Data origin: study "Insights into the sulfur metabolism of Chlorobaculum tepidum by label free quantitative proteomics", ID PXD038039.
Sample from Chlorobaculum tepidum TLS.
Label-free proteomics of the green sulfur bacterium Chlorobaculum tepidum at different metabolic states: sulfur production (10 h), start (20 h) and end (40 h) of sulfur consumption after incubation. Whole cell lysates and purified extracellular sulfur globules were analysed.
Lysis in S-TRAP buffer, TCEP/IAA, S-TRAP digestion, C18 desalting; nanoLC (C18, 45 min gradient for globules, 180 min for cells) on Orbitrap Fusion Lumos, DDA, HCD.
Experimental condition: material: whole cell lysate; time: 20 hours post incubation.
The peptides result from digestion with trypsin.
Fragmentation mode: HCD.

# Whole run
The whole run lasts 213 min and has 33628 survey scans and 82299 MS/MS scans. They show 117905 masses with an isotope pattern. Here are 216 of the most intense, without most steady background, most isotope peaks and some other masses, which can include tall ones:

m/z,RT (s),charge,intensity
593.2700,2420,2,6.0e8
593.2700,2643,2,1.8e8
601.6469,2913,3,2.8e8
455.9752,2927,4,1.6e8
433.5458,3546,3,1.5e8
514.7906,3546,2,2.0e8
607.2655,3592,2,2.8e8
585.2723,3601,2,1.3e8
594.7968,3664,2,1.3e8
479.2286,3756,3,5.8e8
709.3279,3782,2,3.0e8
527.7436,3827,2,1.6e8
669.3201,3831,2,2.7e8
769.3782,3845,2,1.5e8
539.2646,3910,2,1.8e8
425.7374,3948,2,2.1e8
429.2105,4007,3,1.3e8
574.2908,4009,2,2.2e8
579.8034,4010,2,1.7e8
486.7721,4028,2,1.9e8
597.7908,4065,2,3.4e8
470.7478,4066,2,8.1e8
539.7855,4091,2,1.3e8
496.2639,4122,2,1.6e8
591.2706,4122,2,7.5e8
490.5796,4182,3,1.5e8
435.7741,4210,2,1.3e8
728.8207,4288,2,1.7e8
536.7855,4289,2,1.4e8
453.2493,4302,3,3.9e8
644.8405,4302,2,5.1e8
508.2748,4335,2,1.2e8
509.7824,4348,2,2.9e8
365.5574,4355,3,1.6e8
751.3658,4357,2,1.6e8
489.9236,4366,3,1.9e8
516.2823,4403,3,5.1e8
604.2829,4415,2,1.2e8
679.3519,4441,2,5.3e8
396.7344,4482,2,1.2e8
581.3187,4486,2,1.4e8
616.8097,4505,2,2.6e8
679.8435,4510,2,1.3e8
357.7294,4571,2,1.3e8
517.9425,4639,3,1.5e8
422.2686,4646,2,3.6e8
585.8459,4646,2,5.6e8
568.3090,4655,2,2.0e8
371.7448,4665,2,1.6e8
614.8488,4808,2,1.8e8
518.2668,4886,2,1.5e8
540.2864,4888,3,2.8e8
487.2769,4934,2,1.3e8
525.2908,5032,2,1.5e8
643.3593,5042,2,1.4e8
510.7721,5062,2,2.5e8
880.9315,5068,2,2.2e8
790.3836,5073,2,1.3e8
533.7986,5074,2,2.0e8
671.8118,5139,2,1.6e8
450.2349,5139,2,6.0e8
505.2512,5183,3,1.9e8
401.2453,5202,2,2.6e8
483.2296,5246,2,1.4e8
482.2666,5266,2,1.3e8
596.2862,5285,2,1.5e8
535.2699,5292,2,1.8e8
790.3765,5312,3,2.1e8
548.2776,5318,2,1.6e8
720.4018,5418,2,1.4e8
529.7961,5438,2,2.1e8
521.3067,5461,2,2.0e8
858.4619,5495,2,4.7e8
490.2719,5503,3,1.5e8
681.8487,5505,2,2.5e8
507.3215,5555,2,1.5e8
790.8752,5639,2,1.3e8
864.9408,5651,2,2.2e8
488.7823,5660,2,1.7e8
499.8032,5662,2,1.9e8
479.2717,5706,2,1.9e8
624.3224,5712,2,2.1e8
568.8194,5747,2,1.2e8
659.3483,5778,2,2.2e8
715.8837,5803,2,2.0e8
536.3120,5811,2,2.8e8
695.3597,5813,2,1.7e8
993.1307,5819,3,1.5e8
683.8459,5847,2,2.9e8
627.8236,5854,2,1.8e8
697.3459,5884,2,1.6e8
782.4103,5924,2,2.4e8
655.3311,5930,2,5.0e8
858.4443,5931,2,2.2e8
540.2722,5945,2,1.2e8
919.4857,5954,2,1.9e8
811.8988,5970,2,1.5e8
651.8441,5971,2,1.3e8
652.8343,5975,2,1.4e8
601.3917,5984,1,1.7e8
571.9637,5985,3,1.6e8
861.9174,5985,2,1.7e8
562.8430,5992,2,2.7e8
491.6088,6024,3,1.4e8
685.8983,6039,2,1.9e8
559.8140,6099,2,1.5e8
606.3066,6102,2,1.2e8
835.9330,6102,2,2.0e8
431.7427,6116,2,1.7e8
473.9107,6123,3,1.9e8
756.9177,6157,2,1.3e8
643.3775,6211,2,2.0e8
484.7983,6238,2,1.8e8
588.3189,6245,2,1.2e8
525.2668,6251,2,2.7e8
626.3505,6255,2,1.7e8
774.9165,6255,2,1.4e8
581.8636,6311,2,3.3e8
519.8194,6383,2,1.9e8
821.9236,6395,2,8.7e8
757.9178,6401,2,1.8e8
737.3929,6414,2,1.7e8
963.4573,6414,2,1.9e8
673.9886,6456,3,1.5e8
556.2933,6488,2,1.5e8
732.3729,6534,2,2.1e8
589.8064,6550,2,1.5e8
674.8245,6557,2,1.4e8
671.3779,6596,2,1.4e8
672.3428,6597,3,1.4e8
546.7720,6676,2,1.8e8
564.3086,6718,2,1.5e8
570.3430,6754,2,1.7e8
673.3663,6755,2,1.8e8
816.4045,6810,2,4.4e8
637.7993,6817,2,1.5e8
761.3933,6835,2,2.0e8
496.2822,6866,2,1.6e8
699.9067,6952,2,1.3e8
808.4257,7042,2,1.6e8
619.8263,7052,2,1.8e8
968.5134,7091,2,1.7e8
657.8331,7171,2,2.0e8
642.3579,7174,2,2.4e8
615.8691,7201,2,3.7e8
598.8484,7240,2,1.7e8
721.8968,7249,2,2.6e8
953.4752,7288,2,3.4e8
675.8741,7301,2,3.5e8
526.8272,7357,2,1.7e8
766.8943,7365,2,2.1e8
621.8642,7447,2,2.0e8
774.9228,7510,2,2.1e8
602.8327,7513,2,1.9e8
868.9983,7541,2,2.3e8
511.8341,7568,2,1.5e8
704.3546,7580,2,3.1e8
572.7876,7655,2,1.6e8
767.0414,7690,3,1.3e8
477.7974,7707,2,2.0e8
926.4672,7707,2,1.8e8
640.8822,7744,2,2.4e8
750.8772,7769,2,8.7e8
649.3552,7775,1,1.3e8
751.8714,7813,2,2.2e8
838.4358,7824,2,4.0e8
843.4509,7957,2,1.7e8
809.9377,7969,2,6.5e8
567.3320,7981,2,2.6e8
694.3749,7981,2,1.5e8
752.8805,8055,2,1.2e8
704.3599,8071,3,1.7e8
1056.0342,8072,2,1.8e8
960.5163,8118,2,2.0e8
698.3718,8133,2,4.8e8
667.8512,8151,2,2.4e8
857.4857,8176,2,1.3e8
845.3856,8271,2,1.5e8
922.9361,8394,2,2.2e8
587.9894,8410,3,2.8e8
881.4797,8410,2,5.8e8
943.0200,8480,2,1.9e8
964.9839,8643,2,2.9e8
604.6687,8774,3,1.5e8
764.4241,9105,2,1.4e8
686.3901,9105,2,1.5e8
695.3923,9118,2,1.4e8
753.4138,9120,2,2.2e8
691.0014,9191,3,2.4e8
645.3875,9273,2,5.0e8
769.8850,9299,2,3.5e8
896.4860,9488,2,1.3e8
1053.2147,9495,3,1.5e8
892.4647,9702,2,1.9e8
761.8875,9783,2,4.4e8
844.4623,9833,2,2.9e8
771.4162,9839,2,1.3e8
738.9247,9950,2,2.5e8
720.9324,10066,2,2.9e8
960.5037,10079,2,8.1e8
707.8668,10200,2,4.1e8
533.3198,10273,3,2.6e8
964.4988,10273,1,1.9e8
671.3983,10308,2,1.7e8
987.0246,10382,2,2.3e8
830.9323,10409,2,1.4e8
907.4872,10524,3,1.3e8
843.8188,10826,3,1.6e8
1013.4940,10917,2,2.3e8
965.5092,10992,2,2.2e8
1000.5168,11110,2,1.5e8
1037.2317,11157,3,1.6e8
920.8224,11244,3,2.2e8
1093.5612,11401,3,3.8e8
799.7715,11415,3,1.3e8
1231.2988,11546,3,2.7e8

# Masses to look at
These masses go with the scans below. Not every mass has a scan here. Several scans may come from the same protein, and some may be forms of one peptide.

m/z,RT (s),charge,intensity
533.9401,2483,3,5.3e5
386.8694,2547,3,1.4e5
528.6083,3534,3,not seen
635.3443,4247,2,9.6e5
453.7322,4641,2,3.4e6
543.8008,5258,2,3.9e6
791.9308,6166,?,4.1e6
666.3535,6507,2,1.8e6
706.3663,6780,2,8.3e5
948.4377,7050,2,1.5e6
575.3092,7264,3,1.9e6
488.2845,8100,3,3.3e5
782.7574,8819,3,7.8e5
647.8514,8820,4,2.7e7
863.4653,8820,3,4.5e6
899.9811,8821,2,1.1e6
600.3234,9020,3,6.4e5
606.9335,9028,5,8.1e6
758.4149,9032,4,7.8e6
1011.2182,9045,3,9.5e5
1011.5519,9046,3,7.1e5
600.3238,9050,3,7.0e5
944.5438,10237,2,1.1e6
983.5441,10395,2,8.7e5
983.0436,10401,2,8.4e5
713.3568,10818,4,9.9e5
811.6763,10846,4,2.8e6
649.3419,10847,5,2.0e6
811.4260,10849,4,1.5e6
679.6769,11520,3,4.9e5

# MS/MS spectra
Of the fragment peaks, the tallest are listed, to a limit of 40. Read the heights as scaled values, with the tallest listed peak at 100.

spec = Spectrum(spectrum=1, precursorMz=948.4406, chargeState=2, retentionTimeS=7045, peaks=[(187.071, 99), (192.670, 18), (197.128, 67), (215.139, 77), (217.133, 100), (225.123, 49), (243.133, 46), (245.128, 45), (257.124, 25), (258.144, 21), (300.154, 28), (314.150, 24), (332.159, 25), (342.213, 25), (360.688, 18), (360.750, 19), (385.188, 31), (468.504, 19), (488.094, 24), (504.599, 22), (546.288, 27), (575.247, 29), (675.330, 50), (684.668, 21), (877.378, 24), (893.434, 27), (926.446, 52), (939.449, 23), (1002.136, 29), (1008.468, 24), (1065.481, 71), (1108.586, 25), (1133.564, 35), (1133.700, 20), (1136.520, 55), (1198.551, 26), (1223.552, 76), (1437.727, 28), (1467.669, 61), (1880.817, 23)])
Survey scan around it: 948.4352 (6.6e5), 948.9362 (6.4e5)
Sequence: EIGEPFSAGDFAEQAAEK 99%
Peak annotations:
546.288	y5
675.330	y6
893.434	y8
1008.468	y9
1065.481	y10
1136.520	y11
1223.552	y12
1467.669	y14
243.133	b2
300.154	b3
258.144	y2-H2O
225.123	b2-H2O
215.139	a2
187.071	int(GE)
217.133	int(PF-CO)
245.128	int(PF)
314.150	int(PFS-H2O)
332.159	int(PFS)
575.247	int(PFSAGD)

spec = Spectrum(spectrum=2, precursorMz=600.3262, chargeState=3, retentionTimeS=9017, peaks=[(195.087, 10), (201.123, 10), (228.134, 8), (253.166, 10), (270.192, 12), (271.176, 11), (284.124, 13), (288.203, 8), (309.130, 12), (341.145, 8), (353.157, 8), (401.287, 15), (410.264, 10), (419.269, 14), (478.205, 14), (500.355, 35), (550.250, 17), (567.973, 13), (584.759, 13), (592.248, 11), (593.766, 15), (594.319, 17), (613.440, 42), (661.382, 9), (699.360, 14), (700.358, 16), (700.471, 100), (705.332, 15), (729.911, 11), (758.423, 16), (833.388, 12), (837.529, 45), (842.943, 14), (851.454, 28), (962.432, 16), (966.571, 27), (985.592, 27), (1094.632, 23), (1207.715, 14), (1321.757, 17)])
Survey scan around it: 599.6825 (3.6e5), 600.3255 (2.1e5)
Sequence: PGEGHNLQEHSIVLIR 99%
Peak annotations:
288.203	y2
401.287	y3
500.355	y4
613.440	y5
700.471	y6
837.529	y7
419.269	y7++
966.571	y8
1094.632	y9
1207.715	y10
1321.757	y11
661.382	y11++
729.911	y12++
758.423	y13++
851.454	y15++
567.973	y15+++
284.124	b3
341.145	b4
478.205	b5
592.248	b6
705.332	b7
833.388	b8
962.432	b9
550.250	b10++
593.766	b11++
270.192	y2-H2O
271.176	y2-NH3
410.264	y7-H2O++
842.943	y15-NH3++
584.759	b11-H2O++
594.319	parent-H2O+++
195.087	int(GH)
201.123	int(SI)
228.134	int(NL)
309.130	int(GHN)

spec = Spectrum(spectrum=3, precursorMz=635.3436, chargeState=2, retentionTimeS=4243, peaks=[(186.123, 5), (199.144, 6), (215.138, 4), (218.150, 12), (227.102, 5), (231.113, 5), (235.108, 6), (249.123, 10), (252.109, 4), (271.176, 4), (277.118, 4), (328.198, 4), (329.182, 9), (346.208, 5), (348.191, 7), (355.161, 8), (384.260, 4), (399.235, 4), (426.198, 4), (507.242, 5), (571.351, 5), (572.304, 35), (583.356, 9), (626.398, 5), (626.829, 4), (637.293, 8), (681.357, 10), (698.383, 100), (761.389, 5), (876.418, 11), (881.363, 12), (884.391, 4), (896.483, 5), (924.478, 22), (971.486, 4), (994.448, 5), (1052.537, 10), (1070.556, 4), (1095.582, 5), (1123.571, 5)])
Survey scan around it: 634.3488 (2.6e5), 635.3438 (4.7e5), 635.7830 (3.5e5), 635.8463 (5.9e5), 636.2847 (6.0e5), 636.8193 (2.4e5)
Sequence: RLEALDPEQAK 99%
Peak annotations:
218.150	y2
346.208	y3
572.304	y5
399.235	b3
583.356	b5
698.383	b6
924.478	b8
1052.537	b9
1123.571	b10
328.198	y3-H2O
329.182	y3-NH3
681.357	b6-NH3
896.483	a8
1095.582	a10
626.829	parent-NH3++
227.102	int(PE)
355.161	int(PEQ)
426.198	int(PEQA)

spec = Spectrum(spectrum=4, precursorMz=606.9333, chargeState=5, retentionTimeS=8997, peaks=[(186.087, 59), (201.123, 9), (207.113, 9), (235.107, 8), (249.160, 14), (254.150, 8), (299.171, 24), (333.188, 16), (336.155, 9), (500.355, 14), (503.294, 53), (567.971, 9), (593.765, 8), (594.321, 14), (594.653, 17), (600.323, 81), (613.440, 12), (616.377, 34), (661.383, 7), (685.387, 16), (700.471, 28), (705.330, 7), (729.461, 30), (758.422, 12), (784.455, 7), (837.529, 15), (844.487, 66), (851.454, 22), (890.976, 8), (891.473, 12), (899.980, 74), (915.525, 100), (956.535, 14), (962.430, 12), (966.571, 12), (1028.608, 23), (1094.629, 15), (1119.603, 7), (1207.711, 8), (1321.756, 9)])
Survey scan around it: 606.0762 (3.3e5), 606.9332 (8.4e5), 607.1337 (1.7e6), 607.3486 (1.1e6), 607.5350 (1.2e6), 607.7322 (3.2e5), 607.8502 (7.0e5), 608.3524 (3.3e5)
Relative to scan 2, the neutral mass is about 1231.67 Da heavier. The peaks in common include scan 2's y8, y9, y10, y11, y11++, y13++, y15++ and y15+++.
Sequence: LSNKIEVTAYIPGEGHNLQEHSIVLIR 99%
Peak annotations:
500.355	y4
613.440	y5
700.471	y6
837.529	y7
966.571	y8
1094.629	y9
1207.711	y10
1321.756	y11
661.383	y11++
758.422	y13++
851.454	y15++
567.971	y15+++
899.980	y16++
600.323	y16+++
201.123	b2
685.387	b6
784.455	b7
956.535	b9
1119.603	b10
890.976	y16-H2O++
891.473	y16-NH3++
207.113	int(AY-CO)
235.107	int(AY)
336.155	int(TAY)

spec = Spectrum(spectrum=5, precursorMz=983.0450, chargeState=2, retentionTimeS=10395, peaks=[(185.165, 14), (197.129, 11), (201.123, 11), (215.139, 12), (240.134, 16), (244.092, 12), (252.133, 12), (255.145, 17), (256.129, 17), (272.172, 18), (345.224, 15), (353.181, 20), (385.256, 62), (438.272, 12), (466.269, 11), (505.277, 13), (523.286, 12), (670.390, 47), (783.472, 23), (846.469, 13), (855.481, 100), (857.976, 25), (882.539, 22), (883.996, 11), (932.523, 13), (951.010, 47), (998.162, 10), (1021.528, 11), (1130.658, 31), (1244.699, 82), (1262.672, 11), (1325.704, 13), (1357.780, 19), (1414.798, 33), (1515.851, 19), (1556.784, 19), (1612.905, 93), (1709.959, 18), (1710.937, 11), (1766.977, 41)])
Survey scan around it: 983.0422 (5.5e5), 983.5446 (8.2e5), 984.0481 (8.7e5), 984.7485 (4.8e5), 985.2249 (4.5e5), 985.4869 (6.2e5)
Sequence: TPGPPTGINFTVIGLDLPR 99%
Peak annotations:
272.172	y2
385.256	y3
670.390	y6
783.472	y7
882.539	y8
1130.658	y10
1244.699	y11
1357.780	y12
1414.798	y13
1515.851	y14
1612.905	y15
1709.959	y16
855.481	y16++
1766.977	y17
883.996	y17++
932.523	y18++
256.129	b3
353.181	b4
255.145	y2-NH3
201.123	int(TV)
252.133	int(PGP)
466.269	int(PPTGI)

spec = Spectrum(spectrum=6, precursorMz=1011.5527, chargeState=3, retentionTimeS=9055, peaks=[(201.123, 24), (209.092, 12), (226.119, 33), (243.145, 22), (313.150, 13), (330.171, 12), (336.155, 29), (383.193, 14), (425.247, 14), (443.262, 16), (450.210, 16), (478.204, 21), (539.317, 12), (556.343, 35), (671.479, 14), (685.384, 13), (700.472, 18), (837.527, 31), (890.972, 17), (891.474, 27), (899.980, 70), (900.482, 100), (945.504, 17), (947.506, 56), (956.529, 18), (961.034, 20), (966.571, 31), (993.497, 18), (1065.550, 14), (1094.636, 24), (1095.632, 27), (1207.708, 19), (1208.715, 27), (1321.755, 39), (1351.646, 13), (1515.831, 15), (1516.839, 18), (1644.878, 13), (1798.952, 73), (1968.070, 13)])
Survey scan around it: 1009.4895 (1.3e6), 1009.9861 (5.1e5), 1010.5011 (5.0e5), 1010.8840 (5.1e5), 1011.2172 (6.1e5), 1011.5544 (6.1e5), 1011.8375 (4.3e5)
Sequence: LSNKIEVTAYIPGEGHNLQEHSIVLIR picked at isotope +2 99%
Peak annotations:
700.472	y6
837.527	y7
966.571	y8
1094.636	y9
1207.708	y10
1321.755	y11
1644.878	y14
1798.952	y16
899.980	y16++
201.123	b2
443.262	b4
556.343	b5
685.384	b6
956.529	b9
890.972	y16-H2O++
891.474	y16-NH3++
947.506	y17-H2O++
425.247	b4-H2O
539.317	b5-NH3
243.145	int(NK)
336.155	int(TAY)
478.204	int(PGEGH)
900.482	y16++ isotope
1095.632	y9 isotope
1208.715	y10 isotope

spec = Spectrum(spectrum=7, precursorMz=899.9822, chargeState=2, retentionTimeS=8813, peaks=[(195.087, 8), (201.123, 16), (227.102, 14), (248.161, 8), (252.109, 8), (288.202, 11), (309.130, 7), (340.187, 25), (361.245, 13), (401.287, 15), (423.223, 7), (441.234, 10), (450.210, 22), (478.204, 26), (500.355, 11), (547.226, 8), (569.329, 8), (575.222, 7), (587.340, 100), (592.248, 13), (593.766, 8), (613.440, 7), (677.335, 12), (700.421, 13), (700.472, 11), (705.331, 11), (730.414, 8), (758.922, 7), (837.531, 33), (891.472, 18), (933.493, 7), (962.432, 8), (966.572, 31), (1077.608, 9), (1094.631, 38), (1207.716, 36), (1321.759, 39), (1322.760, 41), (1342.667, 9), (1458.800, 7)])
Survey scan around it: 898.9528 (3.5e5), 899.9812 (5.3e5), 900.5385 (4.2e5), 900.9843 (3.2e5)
Same neutral mass as scan 2, at another charge, but 3 min earlier. Recurring here: that scan's y4, y5, y6, y7, y8, y9, y10 and y11.
Sequence: PGEGHNLQEHSIVLIR 99%
Peak annotations:
288.202	y2
401.287	y3
500.355	y4
613.440	y5
700.472	y6
837.531	y7
966.572	y8
1094.631	y9
1207.716	y10
1321.759	y11
478.204	b5
592.248	b6
705.331	b7
962.432	b9
593.766	b11++
1077.608	y9-NH3
575.222	b6-NH3
450.210	a5
677.335	a7
891.472	parent-NH3++
195.087	int(GH)
201.123	int(SI)
252.109	int(HN)
309.130	int(GHN)
1322.760	y11 isotope

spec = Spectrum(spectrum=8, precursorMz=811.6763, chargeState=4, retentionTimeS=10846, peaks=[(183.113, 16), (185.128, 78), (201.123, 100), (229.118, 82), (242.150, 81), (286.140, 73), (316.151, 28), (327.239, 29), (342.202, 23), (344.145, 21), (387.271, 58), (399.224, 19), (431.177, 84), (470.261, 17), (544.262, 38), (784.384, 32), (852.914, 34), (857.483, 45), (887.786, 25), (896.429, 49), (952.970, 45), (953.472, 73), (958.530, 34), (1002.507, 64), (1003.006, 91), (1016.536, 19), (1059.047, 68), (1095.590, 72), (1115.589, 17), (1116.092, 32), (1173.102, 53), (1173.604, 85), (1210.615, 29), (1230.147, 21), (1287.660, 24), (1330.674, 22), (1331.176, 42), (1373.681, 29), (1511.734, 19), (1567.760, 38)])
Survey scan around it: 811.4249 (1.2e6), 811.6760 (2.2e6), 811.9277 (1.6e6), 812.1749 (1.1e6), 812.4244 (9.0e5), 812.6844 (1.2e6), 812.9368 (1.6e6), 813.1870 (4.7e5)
Sequence: ALGIDLSDIDIIVLSHGHYDHTGNLADVLR picked at isotope +1 99%
Peak annotations:
387.271	y3
857.483	y8
958.530	y9
1095.590	y10
1210.615	y11
1373.681	y12
1567.760	y14
784.384	y14++
852.914	y15++
896.429	y16++
952.970	y17++
1002.507	y18++
1059.047	y19++
1115.589	y20++
1173.102	y21++
1330.674	y24++
185.128	b2
242.150	b3
470.261	b5
183.113	int(LS-H2O)
201.123	int(LS)
229.118	int(ID)
286.140	int(GID)
316.151	int(DLS)
342.202	int(IDL)
344.145	int(DID)
399.224	int(LGID)
431.177	int(DLSD)
953.472	y17++ isotope
1003.006	y18++ isotope
1116.092	y20++ isotope
1173.604	y21++ isotope
1331.176	y24++ isotope

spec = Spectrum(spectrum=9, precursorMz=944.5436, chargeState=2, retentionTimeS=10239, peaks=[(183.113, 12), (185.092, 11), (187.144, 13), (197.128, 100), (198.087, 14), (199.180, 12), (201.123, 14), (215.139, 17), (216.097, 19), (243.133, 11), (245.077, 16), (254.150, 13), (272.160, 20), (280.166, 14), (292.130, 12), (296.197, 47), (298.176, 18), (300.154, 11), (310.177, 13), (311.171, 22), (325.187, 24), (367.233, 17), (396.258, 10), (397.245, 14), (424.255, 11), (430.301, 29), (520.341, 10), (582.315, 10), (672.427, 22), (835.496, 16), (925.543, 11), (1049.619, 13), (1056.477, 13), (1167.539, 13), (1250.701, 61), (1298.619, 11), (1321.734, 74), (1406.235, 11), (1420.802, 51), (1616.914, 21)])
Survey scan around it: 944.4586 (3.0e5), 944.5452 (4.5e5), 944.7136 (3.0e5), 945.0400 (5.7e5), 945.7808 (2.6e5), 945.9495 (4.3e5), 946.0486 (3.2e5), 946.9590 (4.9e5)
Sequence: GITPVVAGGSTLYLEGLLK 90%
Peak annotations:
430.301	y4
672.427	y6
835.496	y7
1049.619	y9
1250.701	y12
1321.734	y13
1420.802	y14
1616.914	y16
272.160	b3
254.150	b3-H2O
280.166	int(TPV-H2O)
296.197	int(PVV)
298.176	int(TPV)
300.154	int(LEG)
367.233	int(PVVA)
397.245	int(TPVV)
424.255	int(PVVAG)

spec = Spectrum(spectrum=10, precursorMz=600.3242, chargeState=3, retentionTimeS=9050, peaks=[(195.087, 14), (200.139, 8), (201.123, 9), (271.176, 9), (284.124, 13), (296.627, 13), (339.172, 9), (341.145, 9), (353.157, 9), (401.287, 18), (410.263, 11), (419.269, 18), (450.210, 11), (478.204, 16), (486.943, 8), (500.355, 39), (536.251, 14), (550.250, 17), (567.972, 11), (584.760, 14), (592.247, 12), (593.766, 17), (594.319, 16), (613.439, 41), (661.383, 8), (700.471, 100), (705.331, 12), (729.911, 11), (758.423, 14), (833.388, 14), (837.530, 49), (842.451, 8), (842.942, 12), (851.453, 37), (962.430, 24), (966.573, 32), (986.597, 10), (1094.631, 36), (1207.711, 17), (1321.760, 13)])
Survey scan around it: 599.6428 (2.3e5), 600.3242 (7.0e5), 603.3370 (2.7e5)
The same neutral mass as scan 7, at another charge, but 4 min later. Shared peaks include that scan's y4, y5, y6, y7, y8, y9, y10 and y11.
Sequence: PGEGHNLQEHSIVLIR 99%
Peak annotations:
401.287	y3
500.355	y4
613.439	y5
700.471	y6
837.530	y7
419.269	y7++
966.573	y8
1094.631	y9
1207.711	y10
1321.760	y11
661.383	y11++
729.911	y12++
758.423	y13++
851.453	y15++
567.972	y15+++
284.124	b3
341.145	b4
478.204	b5
592.247	b6
296.627	b6++
705.331	b7
833.388	b8
962.430	b9
550.250	b10++
593.766	b11++
271.176	y2-NH3
410.263	y7-H2O++
842.451	y15-H2O++
842.942	y15-NH3++
584.760	b11-H2O++
450.210	a5
594.319	parent-H2O+++
195.087	int(GH)
201.123	int(SI)

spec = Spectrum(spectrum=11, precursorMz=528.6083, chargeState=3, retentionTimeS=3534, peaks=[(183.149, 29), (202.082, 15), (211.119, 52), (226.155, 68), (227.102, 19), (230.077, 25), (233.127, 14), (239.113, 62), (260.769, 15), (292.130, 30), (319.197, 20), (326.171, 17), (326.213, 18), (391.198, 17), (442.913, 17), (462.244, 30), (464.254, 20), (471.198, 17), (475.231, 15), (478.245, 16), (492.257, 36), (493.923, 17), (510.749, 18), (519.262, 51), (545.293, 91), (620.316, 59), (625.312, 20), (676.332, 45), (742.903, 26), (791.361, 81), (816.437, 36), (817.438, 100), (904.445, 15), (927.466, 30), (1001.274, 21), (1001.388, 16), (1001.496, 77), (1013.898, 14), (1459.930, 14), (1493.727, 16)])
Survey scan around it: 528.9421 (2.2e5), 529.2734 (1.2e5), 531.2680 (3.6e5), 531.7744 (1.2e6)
Sequence: NDKPKPIDMPETAK 99%
Peak annotations:
319.197	y3
545.293	y5
676.332	y6
791.361	y7
904.445	y8
1001.496	y9
230.077	b2
202.082	a2
326.171	int(PID)

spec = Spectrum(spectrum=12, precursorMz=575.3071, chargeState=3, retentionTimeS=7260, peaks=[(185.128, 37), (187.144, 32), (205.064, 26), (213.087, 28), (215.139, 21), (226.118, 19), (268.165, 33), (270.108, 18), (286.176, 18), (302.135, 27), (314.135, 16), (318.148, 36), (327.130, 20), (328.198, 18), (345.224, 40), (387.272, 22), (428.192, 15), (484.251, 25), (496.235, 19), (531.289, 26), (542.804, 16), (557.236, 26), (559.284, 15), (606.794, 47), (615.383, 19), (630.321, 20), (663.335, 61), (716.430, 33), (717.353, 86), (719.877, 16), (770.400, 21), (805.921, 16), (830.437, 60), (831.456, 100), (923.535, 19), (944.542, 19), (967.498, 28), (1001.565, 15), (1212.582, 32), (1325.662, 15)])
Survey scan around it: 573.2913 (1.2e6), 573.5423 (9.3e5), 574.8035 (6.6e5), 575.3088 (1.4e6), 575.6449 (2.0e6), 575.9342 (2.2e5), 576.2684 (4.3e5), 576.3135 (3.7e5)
Sequence: IATLIGGMHLSAASPER 90%
Peak annotations:
559.284	y5
630.321	y6
717.353	y7
830.437	y8
967.498	y9
484.251	y9++
1212.582	y12
606.794	y12++
1325.662	y13
663.335	y13++
719.877	y14++
770.400	y15++
805.921	y16++
185.128	b2
286.176	b3
268.165	b3-H2O
187.144	int(TL-CO)
215.139	int(TL)
314.135	int(SPE)
Further peaks fit a co-eluting peptide: M[Oxidation]GIDTLDVLR/2 at m/z 574.80, with b2 205.064, b3 318.148, y3 387.272, y5 615.383, y6 716.430, y7 831.456, y8 944.542, y9 1001.565

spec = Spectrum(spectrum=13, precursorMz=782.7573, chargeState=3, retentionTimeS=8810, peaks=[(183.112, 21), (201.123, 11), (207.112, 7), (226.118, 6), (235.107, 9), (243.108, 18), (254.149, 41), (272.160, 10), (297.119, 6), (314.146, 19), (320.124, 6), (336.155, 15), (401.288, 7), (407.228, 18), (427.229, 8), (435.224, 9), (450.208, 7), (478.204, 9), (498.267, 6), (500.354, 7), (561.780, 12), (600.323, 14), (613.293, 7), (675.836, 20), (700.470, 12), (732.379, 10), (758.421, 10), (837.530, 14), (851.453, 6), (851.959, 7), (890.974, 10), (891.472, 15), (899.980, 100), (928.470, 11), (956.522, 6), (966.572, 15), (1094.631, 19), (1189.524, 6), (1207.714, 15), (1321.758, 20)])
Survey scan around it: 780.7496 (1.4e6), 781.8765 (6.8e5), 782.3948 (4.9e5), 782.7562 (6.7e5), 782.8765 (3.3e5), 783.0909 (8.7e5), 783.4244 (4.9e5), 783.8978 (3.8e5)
Compared with scan 2, this peptide measures about 547.29 Da heavier. Shared peaks include that scan's y6, y7, y8, y9, y10, y11, y13++ and y15++.
Sequence: VTAYIPGEGHNLQEHSIVLIR 99%
Peak annotations:
401.288	y3
500.354	y4
700.470	y6
837.530	y7
966.572	y8
1094.631	y9
1207.714	y10
1321.758	y11
758.421	y13++
851.453	y15++
899.980	y16++
956.522	y17++
201.123	b2
272.160	b3
435.224	b4
890.974	y16-H2O++
891.472	y16-NH3++
183.112	b2-H2O
254.149	b3-H2O
407.228	a4
207.112	int(AY-CO)
235.107	int(AY)
336.155	int(TAY)
478.204	int(PGEGH)
851.959	y15++ isotope

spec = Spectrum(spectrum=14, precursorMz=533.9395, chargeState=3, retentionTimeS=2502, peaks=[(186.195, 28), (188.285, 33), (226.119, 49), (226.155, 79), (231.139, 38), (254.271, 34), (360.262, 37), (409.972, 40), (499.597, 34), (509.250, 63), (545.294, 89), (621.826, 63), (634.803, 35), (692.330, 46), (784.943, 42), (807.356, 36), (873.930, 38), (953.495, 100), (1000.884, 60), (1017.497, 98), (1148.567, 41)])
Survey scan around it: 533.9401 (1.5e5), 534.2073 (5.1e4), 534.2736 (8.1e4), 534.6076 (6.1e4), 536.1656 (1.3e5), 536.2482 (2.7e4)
Compared with scan 11, the neutral mass is about 15.99 Da heavier. Shared peaks include that scan's y5. Moved by the same mass: scan 11's y6 to 692.330, y7 to 807.356, y9 to 1017.497.
Sequence: NDKPKPIDM[Oxidation]PETAK 90%
Peak annotations:
545.294	y5
692.330	y6
807.356	y7
1017.497	y9
509.250	y9++
621.826	y11++
953.495	y9-CH4SO

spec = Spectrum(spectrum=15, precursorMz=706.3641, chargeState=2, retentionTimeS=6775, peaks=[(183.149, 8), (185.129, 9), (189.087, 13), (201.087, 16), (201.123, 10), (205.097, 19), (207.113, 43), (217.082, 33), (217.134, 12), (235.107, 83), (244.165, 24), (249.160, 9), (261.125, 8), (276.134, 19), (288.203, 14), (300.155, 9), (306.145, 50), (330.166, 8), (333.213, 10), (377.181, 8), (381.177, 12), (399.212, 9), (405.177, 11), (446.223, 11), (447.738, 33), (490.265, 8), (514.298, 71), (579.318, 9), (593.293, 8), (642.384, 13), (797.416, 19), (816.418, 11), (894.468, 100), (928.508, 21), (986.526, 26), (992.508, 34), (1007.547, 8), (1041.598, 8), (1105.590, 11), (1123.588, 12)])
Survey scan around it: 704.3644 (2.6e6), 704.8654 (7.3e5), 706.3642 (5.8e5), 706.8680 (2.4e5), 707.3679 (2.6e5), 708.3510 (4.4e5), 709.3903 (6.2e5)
Sequence: GFAELPPADPEIR 99%
Peak annotations:
288.203	y2
514.298	y4
797.416	y7
399.212	y7++
894.468	y8
447.738	y8++
1007.547	y9
205.097	b2
276.134	b3
405.177	b4
377.181	a4
381.177	int(PPAD)
Further peaks fit a co-eluting peptide: YAALGDQIM[Oxidation]VSVK/2 at m/z 705.87, with b2 235.107, b3 306.145, y3 333.213, y5 579.318, y9 992.508, y10 1105.590

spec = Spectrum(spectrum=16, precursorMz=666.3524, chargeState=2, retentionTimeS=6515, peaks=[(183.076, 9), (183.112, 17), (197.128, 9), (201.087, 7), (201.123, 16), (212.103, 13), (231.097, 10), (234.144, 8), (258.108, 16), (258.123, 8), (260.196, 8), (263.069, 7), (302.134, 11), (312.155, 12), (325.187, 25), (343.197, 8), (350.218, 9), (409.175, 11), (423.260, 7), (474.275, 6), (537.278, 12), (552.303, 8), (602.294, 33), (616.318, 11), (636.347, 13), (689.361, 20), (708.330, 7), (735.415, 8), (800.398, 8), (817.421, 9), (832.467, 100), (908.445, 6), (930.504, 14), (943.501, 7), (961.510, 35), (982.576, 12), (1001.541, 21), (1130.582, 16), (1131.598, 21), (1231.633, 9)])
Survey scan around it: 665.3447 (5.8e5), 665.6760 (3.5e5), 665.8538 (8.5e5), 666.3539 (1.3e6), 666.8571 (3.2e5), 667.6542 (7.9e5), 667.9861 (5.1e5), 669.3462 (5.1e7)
Sequence: EAGIEPVVSQFR 99%
Peak annotations:
537.278	y4
636.347	y5
735.415	y6
832.467	y7
961.510	y8
201.087	b2
258.108	b3
943.501	y8-H2O
183.076	b2-H2O

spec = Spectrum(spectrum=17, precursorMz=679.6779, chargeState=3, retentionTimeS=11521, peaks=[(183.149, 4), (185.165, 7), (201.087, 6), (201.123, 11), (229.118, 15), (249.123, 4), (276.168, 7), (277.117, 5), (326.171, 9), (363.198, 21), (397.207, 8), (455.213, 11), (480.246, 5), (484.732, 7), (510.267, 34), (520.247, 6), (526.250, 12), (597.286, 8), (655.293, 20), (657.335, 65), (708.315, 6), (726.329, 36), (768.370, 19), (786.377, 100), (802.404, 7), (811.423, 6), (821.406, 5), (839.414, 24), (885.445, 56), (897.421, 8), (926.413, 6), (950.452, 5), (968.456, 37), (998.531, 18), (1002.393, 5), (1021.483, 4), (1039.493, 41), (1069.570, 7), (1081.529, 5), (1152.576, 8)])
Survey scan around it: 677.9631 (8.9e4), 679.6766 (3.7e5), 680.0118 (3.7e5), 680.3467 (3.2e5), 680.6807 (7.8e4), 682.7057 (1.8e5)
Sequence: APLDEAEIEALVEFFSTR 98%
Peak annotations:
276.168	y2
363.198	y3
510.267	y4
657.335	y5
786.377	y6
885.445	y7
998.531	y8
1069.570	y9
397.207	b4
526.250	b5
597.286	b6
726.329	b7
839.414	b8
968.456	b9
1039.493	b10
1152.576	b11
768.370	y6-H2O
708.315	b7-H2O
821.406	b8-H2O
950.452	b9-H2O
1021.483	b10-H2O
811.423	a8
201.087	int(EA)
201.123	int(LD-CO)
229.118	int(LD)
249.123	int(EF-CO)
277.117	int(EF)
326.171	int(PLD)
455.213	int(PLDE)
655.293	int(PLDEAE)

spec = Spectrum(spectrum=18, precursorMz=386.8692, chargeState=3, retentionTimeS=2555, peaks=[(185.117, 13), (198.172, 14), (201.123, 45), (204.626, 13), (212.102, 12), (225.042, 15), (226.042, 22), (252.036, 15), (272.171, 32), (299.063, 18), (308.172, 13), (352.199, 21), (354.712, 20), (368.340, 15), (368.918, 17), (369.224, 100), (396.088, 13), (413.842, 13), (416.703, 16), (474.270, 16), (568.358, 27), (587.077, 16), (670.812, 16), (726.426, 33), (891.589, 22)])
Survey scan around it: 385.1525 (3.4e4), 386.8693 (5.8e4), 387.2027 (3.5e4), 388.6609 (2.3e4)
Sequence: GM[Oxidation]DIGTAKPPR 90%
Peak annotations:
272.171	y2
369.224	y3
185.117	y3++
568.358	y5
726.426	y7
352.199	y3-NH3
354.712	y7-H2O++

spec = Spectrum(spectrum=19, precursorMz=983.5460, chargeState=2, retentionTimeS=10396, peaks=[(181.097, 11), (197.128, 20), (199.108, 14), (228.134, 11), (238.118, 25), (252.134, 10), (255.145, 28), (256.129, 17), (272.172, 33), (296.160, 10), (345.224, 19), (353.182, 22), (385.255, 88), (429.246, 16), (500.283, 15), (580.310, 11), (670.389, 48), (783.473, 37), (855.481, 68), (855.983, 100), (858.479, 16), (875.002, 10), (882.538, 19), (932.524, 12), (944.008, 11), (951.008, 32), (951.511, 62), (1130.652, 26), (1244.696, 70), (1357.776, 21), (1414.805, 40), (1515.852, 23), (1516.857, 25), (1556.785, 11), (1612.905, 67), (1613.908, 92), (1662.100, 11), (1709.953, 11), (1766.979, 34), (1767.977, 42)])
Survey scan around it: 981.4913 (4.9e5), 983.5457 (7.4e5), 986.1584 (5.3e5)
Sequence: TPGPPTGINFTVIGLDLPR picked at isotope +1 99%
Peak annotations:
272.172	y2
385.255	y3
500.283	y4
670.389	y6
783.473	y7
882.538	y8
1130.652	y10
1244.696	y11
1357.776	y12
1414.805	y13
1515.852	y14
1612.905	y15
1709.953	y16
855.481	y16++
1766.979	y17
932.524	y18++
199.108	b2
256.129	b3
353.182	b4
255.145	y2-NH3
181.097	b2-H2O
238.118	b3-H2O
228.134	a3
252.134	int(PGP)
296.160	int(PPT)
580.310	int(PPTGIN)
855.983	y16++ isotope
1516.857	y14 isotope
1613.908	y15 isotope
1767.977	y17 isotope

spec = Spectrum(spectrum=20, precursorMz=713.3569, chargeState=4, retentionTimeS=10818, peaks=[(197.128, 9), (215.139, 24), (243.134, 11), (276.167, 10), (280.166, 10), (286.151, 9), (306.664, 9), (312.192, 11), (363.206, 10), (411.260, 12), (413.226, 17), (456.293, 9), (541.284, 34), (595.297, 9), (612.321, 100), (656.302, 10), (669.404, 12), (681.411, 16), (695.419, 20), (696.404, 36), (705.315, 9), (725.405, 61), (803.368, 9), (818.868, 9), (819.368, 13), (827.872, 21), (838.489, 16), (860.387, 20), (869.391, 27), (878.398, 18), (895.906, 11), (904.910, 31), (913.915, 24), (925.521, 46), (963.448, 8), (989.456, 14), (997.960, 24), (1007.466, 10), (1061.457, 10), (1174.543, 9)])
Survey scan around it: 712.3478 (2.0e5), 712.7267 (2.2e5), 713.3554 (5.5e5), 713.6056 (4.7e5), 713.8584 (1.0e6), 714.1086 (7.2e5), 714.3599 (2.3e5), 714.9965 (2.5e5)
Sequence: ELFEHFEELHDLDTAVSLIAQHTR 99%
Peak annotations:
276.167	y2
413.226	y3
541.284	y4
612.321	y5
306.664	y5++
725.405	y6
363.206	y6++
838.489	y7
280.166	y7+++
925.521	y8
243.134	b2
656.302	b5
803.368	b6
1061.457	b8
1174.543	b9
827.872	b13++
878.398	b14++
913.915	b15++
963.448	b16++
595.297	y5-NH3
818.868	b13-H2O++
869.391	b14-H2O++
904.910	b15-H2O++
997.960	b17-H2O++
215.139	a2
819.368	b13-H2O++ isotope

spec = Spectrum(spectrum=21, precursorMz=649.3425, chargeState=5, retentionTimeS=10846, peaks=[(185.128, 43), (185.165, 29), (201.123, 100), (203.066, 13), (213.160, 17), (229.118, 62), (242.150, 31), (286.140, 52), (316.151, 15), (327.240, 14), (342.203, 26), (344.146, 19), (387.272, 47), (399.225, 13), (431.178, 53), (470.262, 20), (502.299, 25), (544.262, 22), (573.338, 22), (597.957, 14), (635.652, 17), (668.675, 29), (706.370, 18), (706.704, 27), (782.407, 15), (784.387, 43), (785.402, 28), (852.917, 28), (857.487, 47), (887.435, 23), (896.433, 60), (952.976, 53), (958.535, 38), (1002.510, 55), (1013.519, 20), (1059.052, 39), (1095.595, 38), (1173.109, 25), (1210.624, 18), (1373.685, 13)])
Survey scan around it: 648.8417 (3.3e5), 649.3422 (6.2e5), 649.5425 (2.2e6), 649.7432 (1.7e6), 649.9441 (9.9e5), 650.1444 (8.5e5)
Sequence: ALGIDLSDIDIIVLSHGHYDHTGNLADVLR 99%
Peak annotations:
387.272	y3
502.299	y4
573.338	y5
857.487	y8
958.535	y9
1095.595	y10
1210.624	y11
1373.685	y12
784.387	y14++
852.917	y15++
896.433	y16++
597.957	y16+++
952.976	y17++
635.652	y17+++
1002.510	y18++
668.675	y18+++
1059.052	y19++
706.370	y19+++
1173.109	y21++
782.407	y21+++
185.128	b2
242.150	b3
470.262	b5
785.402	b8
1013.519	b10
185.165	int(IV-CO)
201.123	int(LS)
203.066	int(SD)
213.160	int(IV)
229.118	int(ID)
286.140	int(GID)
316.151	int(DLS)
342.203	int(IDL)
344.146	int(DID)
399.225	int(LGID)
431.178	int(DLSD)
706.704	y19+++ isotope

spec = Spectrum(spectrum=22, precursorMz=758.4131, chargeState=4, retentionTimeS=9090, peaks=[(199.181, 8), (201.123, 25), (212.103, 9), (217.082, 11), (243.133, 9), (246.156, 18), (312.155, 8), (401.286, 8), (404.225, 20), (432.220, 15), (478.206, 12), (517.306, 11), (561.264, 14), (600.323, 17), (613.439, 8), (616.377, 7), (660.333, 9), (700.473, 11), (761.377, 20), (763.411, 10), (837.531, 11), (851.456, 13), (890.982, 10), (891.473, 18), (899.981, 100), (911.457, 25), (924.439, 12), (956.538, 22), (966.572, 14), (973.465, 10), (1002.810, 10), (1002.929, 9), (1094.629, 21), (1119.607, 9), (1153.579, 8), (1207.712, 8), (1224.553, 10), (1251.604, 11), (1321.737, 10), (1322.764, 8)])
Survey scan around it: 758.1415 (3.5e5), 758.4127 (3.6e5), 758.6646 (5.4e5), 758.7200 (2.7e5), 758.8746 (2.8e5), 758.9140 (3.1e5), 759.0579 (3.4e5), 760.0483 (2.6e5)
Same neutral mass as scan 4, in a different charge state, but 2 min later. Recurring here: scan 4's y6, y7, y8, y9, y10, y15++, y16++ and y16+++.
Sequence: LSNKIEVTAYIPGEGHNLQEHSIVLIR 99%
Peak annotations:
401.286	y3
613.439	y5
700.473	y6
837.531	y7
966.572	y8
1094.629	y9
1207.712	y10
851.456	y15++
899.981	y16++
600.323	y16+++
201.123	b2
956.538	b9
1119.607	b10
890.982	y16-H2O++
891.473	y16-NH3++
243.133	int(IE)
478.206	int(PGEGH)

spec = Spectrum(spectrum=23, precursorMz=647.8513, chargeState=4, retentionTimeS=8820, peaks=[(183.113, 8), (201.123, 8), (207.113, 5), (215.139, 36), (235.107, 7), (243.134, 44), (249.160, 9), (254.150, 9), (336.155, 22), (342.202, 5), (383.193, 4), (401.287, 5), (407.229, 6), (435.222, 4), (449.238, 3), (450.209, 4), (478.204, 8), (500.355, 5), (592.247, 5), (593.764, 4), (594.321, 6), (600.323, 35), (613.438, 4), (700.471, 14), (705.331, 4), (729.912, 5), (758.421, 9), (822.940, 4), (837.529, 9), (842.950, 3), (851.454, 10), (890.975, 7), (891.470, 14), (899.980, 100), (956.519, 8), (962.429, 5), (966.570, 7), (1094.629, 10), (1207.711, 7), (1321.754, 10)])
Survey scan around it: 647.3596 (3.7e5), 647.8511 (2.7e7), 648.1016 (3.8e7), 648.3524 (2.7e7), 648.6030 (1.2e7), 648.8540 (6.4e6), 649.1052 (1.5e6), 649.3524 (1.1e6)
Relative to scan 13, this peptide measures about 242.13 Da heavier. The two peak together, so the shorter may have broken off the longer in the ion source. The peaks in common include scan 13's y8, y9, y10, y11, y13++, y15++, y16++ and y17++.
Sequence: IEVTAYIPGEGHNLQEHSIVLIR 99%
Peak annotations:
401.287	y3
500.355	y4
613.438	y5
700.471	y6
837.529	y7
966.570	y8
1094.629	y9
1207.711	y10
1321.754	y11
729.912	y12++
758.421	y13++
822.940	y14++
851.454	y15++
899.980	y16++
600.323	y16+++
956.519	y17++
243.134	b2
342.202	b3
890.975	y16-H2O++
891.470	y16-NH3++
215.139	a2
183.113	int(VT-H2O)
201.123	int(VT)
207.113	int(AY-CO)
235.107	int(AY)
336.155	int(TAY)
435.222	int(VTAY)
449.238	int(TAYI)
478.204	int(PGEGH)
592.247	int(PGEGHN)

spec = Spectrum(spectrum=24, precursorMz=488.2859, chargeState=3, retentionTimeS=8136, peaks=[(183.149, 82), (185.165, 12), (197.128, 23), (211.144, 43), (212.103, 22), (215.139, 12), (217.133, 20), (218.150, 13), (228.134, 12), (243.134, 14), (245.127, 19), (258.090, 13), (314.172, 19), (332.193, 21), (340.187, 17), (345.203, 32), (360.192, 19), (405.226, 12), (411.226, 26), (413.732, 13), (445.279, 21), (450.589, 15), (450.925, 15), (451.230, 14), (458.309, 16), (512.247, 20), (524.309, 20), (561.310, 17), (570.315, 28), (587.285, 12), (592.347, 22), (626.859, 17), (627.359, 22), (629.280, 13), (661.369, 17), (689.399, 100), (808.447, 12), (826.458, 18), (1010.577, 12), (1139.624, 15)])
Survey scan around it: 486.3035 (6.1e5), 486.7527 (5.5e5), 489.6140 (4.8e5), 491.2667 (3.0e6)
Sequence: LPIEALHPFINAK 99%
Peak annotations:
218.150	y2
332.193	y3
445.279	y4
592.347	y5
689.399	y6
345.203	y6++
826.458	y7
413.732	y7++
1010.577	y9
1139.624	y10
570.315	y10++
626.859	y11++
450.589	y12+++
211.144	b2
524.309	b5
561.310	y10-H2O++
183.149	a2
215.139	int(IE-CO)
217.133	int(PF-CO)
228.134	int(IN)
243.134	int(IE)
245.127	int(PF)
314.172	int(IEA)
340.187	int(PIE)
411.226	int(PIEA)
451.230	int(EALH)
661.369	int(PIEALH)
450.925	y12+++ isotope
627.359	y11++ isotope

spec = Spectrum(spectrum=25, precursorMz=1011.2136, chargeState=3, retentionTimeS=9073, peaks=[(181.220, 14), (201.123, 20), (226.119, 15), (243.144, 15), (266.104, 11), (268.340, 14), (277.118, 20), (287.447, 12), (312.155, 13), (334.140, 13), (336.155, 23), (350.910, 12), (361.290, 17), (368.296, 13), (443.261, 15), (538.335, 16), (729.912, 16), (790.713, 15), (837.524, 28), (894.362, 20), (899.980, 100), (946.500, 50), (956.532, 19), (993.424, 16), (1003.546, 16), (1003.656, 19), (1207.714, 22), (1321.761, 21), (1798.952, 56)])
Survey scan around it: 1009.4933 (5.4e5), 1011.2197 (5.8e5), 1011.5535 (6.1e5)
Sequence: LSNKIEVTAYIPGEGHNLQEHSIVLIR picked at isotope +1 80%; or LSN[Deamidated]KIEVTAYIPGEGHNLQEHSIVLIR 5%
Deamidation and a 13C precursor both add about 1 Da.
Peak annotations (top candidate):
837.524	y7
1207.714	y10
1321.761	y11
729.912	y12++
1798.952	y16
899.980	y16++
201.123	b2
443.261	b4
956.532	b9
538.335	b5-H2O
243.144	int(NK)
336.155	int(TAY)

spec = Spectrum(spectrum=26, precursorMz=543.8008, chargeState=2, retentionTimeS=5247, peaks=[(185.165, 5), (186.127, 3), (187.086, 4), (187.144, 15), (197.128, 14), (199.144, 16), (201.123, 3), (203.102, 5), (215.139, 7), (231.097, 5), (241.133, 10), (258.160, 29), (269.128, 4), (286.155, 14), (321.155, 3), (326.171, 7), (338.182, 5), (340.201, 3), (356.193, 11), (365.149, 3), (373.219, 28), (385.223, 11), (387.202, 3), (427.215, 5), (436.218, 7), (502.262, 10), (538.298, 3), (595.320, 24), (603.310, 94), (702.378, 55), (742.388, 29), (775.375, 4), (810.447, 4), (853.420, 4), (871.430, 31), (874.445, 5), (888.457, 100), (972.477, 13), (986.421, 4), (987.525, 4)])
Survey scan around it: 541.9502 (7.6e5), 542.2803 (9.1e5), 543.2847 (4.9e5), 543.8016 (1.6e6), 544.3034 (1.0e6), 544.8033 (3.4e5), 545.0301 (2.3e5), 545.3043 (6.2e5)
Sequence: VVWVTEPTR 99%
Peak annotations:
373.219	y3
502.262	y4
603.310	y5
702.378	y6
888.457	y7
987.525	y8
199.144	b2
385.223	b3
356.193	y3-NH3
871.430	y7-NH3
436.218	y7-NH3++
201.123	int(VT)
203.102	int(TE-CO)
231.097	int(TE)
258.160	int(VW-CO)
286.155	int(VW)
387.202	int(WVT)
Further peaks fit a co-eluting peptide: LTEFGTVYR/2 at m/z 543.28, with b2 215.139, y2 338.182, y4 538.298, y5 595.320, y6 742.388, y8 972.477

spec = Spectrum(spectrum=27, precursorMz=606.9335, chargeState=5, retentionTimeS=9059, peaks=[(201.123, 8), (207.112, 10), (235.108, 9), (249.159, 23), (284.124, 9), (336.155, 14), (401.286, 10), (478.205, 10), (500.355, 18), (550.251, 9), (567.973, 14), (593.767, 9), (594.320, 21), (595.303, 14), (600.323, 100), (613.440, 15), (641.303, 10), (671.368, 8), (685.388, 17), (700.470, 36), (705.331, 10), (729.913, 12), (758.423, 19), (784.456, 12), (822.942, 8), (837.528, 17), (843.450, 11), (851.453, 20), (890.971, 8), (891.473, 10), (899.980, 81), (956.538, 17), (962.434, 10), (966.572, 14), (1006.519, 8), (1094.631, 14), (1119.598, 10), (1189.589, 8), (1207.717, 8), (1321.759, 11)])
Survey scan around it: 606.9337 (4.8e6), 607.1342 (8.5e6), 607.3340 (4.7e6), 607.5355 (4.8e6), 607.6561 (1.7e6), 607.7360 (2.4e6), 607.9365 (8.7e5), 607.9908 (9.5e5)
Same precursor as scan 4. Recurring here: that scan's y9, y10, y11, y13++, y15++, y15+++, y16++ and y16+++.
Sequence: LSNKIEVTAYIPGEGHNLQEHSIVLIR 99%
Peak annotations:
401.286	y3
500.355	y4
613.440	y5
700.470	y6
837.528	y7
966.572	y8
1094.631	y9
1207.717	y10
1321.759	y11
729.913	y12++
758.423	y13++
822.942	y14++
851.453	y15++
567.973	y15+++
899.980	y16++
600.323	y16+++
201.123	b2
685.388	b6
784.456	b7
956.538	b9
1119.598	b10
890.971	y16-H2O++
891.473	y16-NH3++
207.112	int(AY-CO)
235.108	int(AY)
284.124	int(PGE)
336.155	int(TAY)
478.205	int(PGEGH)

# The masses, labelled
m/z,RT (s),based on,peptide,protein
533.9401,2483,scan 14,NDKPKPIDM[Oxidation]PETAK,Metallo-beta-lactamase domain-containing protein (Q8KFY3)
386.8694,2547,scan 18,GM[Oxidation]DIGTAKPPR,miaA
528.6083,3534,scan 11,NDKPKPIDMPETAK,Metallo-beta-lactamase domain-containing protein (Q8KFY3)
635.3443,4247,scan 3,RLEALDPEQAK,miaA
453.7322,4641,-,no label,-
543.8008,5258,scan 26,VVWVTEPTR,Metallo-beta-lactamase domain-containing protein (Q8KFY3)
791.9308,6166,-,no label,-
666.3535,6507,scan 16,EAGIEPVVSQFR,"Esterase/lipase, putative (Q8KAR8)"
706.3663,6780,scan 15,GFAELPPADPEIR,miaA
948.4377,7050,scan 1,EIGEPFSAGDFAEQAAEK,miaA
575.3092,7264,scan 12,IATLIGGMHLSAASPER,Metallo-beta-lactamase domain-containing protein (Q8KFY3)
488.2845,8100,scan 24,LPIEALHPFINAK,"Esterase/lipase, putative (Q8KAR8)"
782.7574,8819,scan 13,VTAYIPGEGHNLQEHSIVLIR,rpsL
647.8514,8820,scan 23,IEVTAYIPGEGHNLQEHSIVLIR,rpsL
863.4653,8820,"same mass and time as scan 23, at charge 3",IEVTAYIPGEGHNLQEHSIVLIR,rpsL
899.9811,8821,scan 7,PGEGHNLQEHSIVLIR,rpsL
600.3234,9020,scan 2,PGEGHNLQEHSIVLIR,rpsL
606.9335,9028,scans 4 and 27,LSNKIEVTAYIPGEGHNLQEHSIVLIR,rpsL
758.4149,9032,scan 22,LSNKIEVTAYIPGEGHNLQEHSIVLIR,rpsL
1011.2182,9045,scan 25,LSNKIEVTAYIPGEGHNLQEHSIVLIR picked at isotope +1 (uncertain),rpsL
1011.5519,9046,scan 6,LSNKIEVTAYIPGEGHNLQEHSIVLIR picked at isotope +2,rpsL
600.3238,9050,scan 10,PGEGHNLQEHSIVLIR,rpsL
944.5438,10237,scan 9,GITPVVAGGSTLYLEGLLK,miaA
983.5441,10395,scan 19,TPGPPTGINFTVIGLDLPR picked at isotope +1,miaA
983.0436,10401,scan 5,TPGPPTGINFTVIGLDLPR,miaA
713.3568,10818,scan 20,ELFEHFEELHDLDTAVSLIAQHTR,miaA
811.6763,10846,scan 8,ALGIDLSDIDIIVLSHGHYDHTGNLADVLR picked at isotope +1,Metallo-beta-lactamase domain-containing protein (Q8KFY3)
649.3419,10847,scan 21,ALGIDLSDIDIIVLSHGHYDHTGNLADVLR,Metallo-beta-lactamase domain-containing protein (Q8KFY3)
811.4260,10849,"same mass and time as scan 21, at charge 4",ALGIDLSDIDIIVLSHGHYDHTGNLADVLR,Metallo-beta-lactamase domain-containing protein (Q8KFY3)
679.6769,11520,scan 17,APLDEAEIEALVEFFSTR,miaA

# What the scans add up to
- Scans 1, 3, 5, 9, 15, 17, 18, 19 and 20: 8 peptides of tRNA dimethylallyltransferase (miaA, Q8KDS2). These scans cover residues 43-53, 68-85, 93-124, 142-152, 183-201, 250-273 and 294-311 of its 329 residues.
- Scans 2, 4, 6, 7, 10, 13, 22, 23, 25 and 27: 4 peptides of Small ribosomal subunit protein uS12 (rpsL, Q8KAG8). These scans cover residues 57-83 of its 132 residues.
- Scans 8, 11, 12, 14, 21 and 26: 4 peptides of Metallo-beta-lactamase domain-containing protein (CT0187, Q8KFY3). These scans cover residues 48-77, 99-112, 123-131 and 208-224 of its 276 residues.
- Scans 16 and 24: 2 peptides of Esterase/lipase, putative (CT2087, Q8KAR8). These scans cover residues 70-82 and 194-205 of its 228 residues.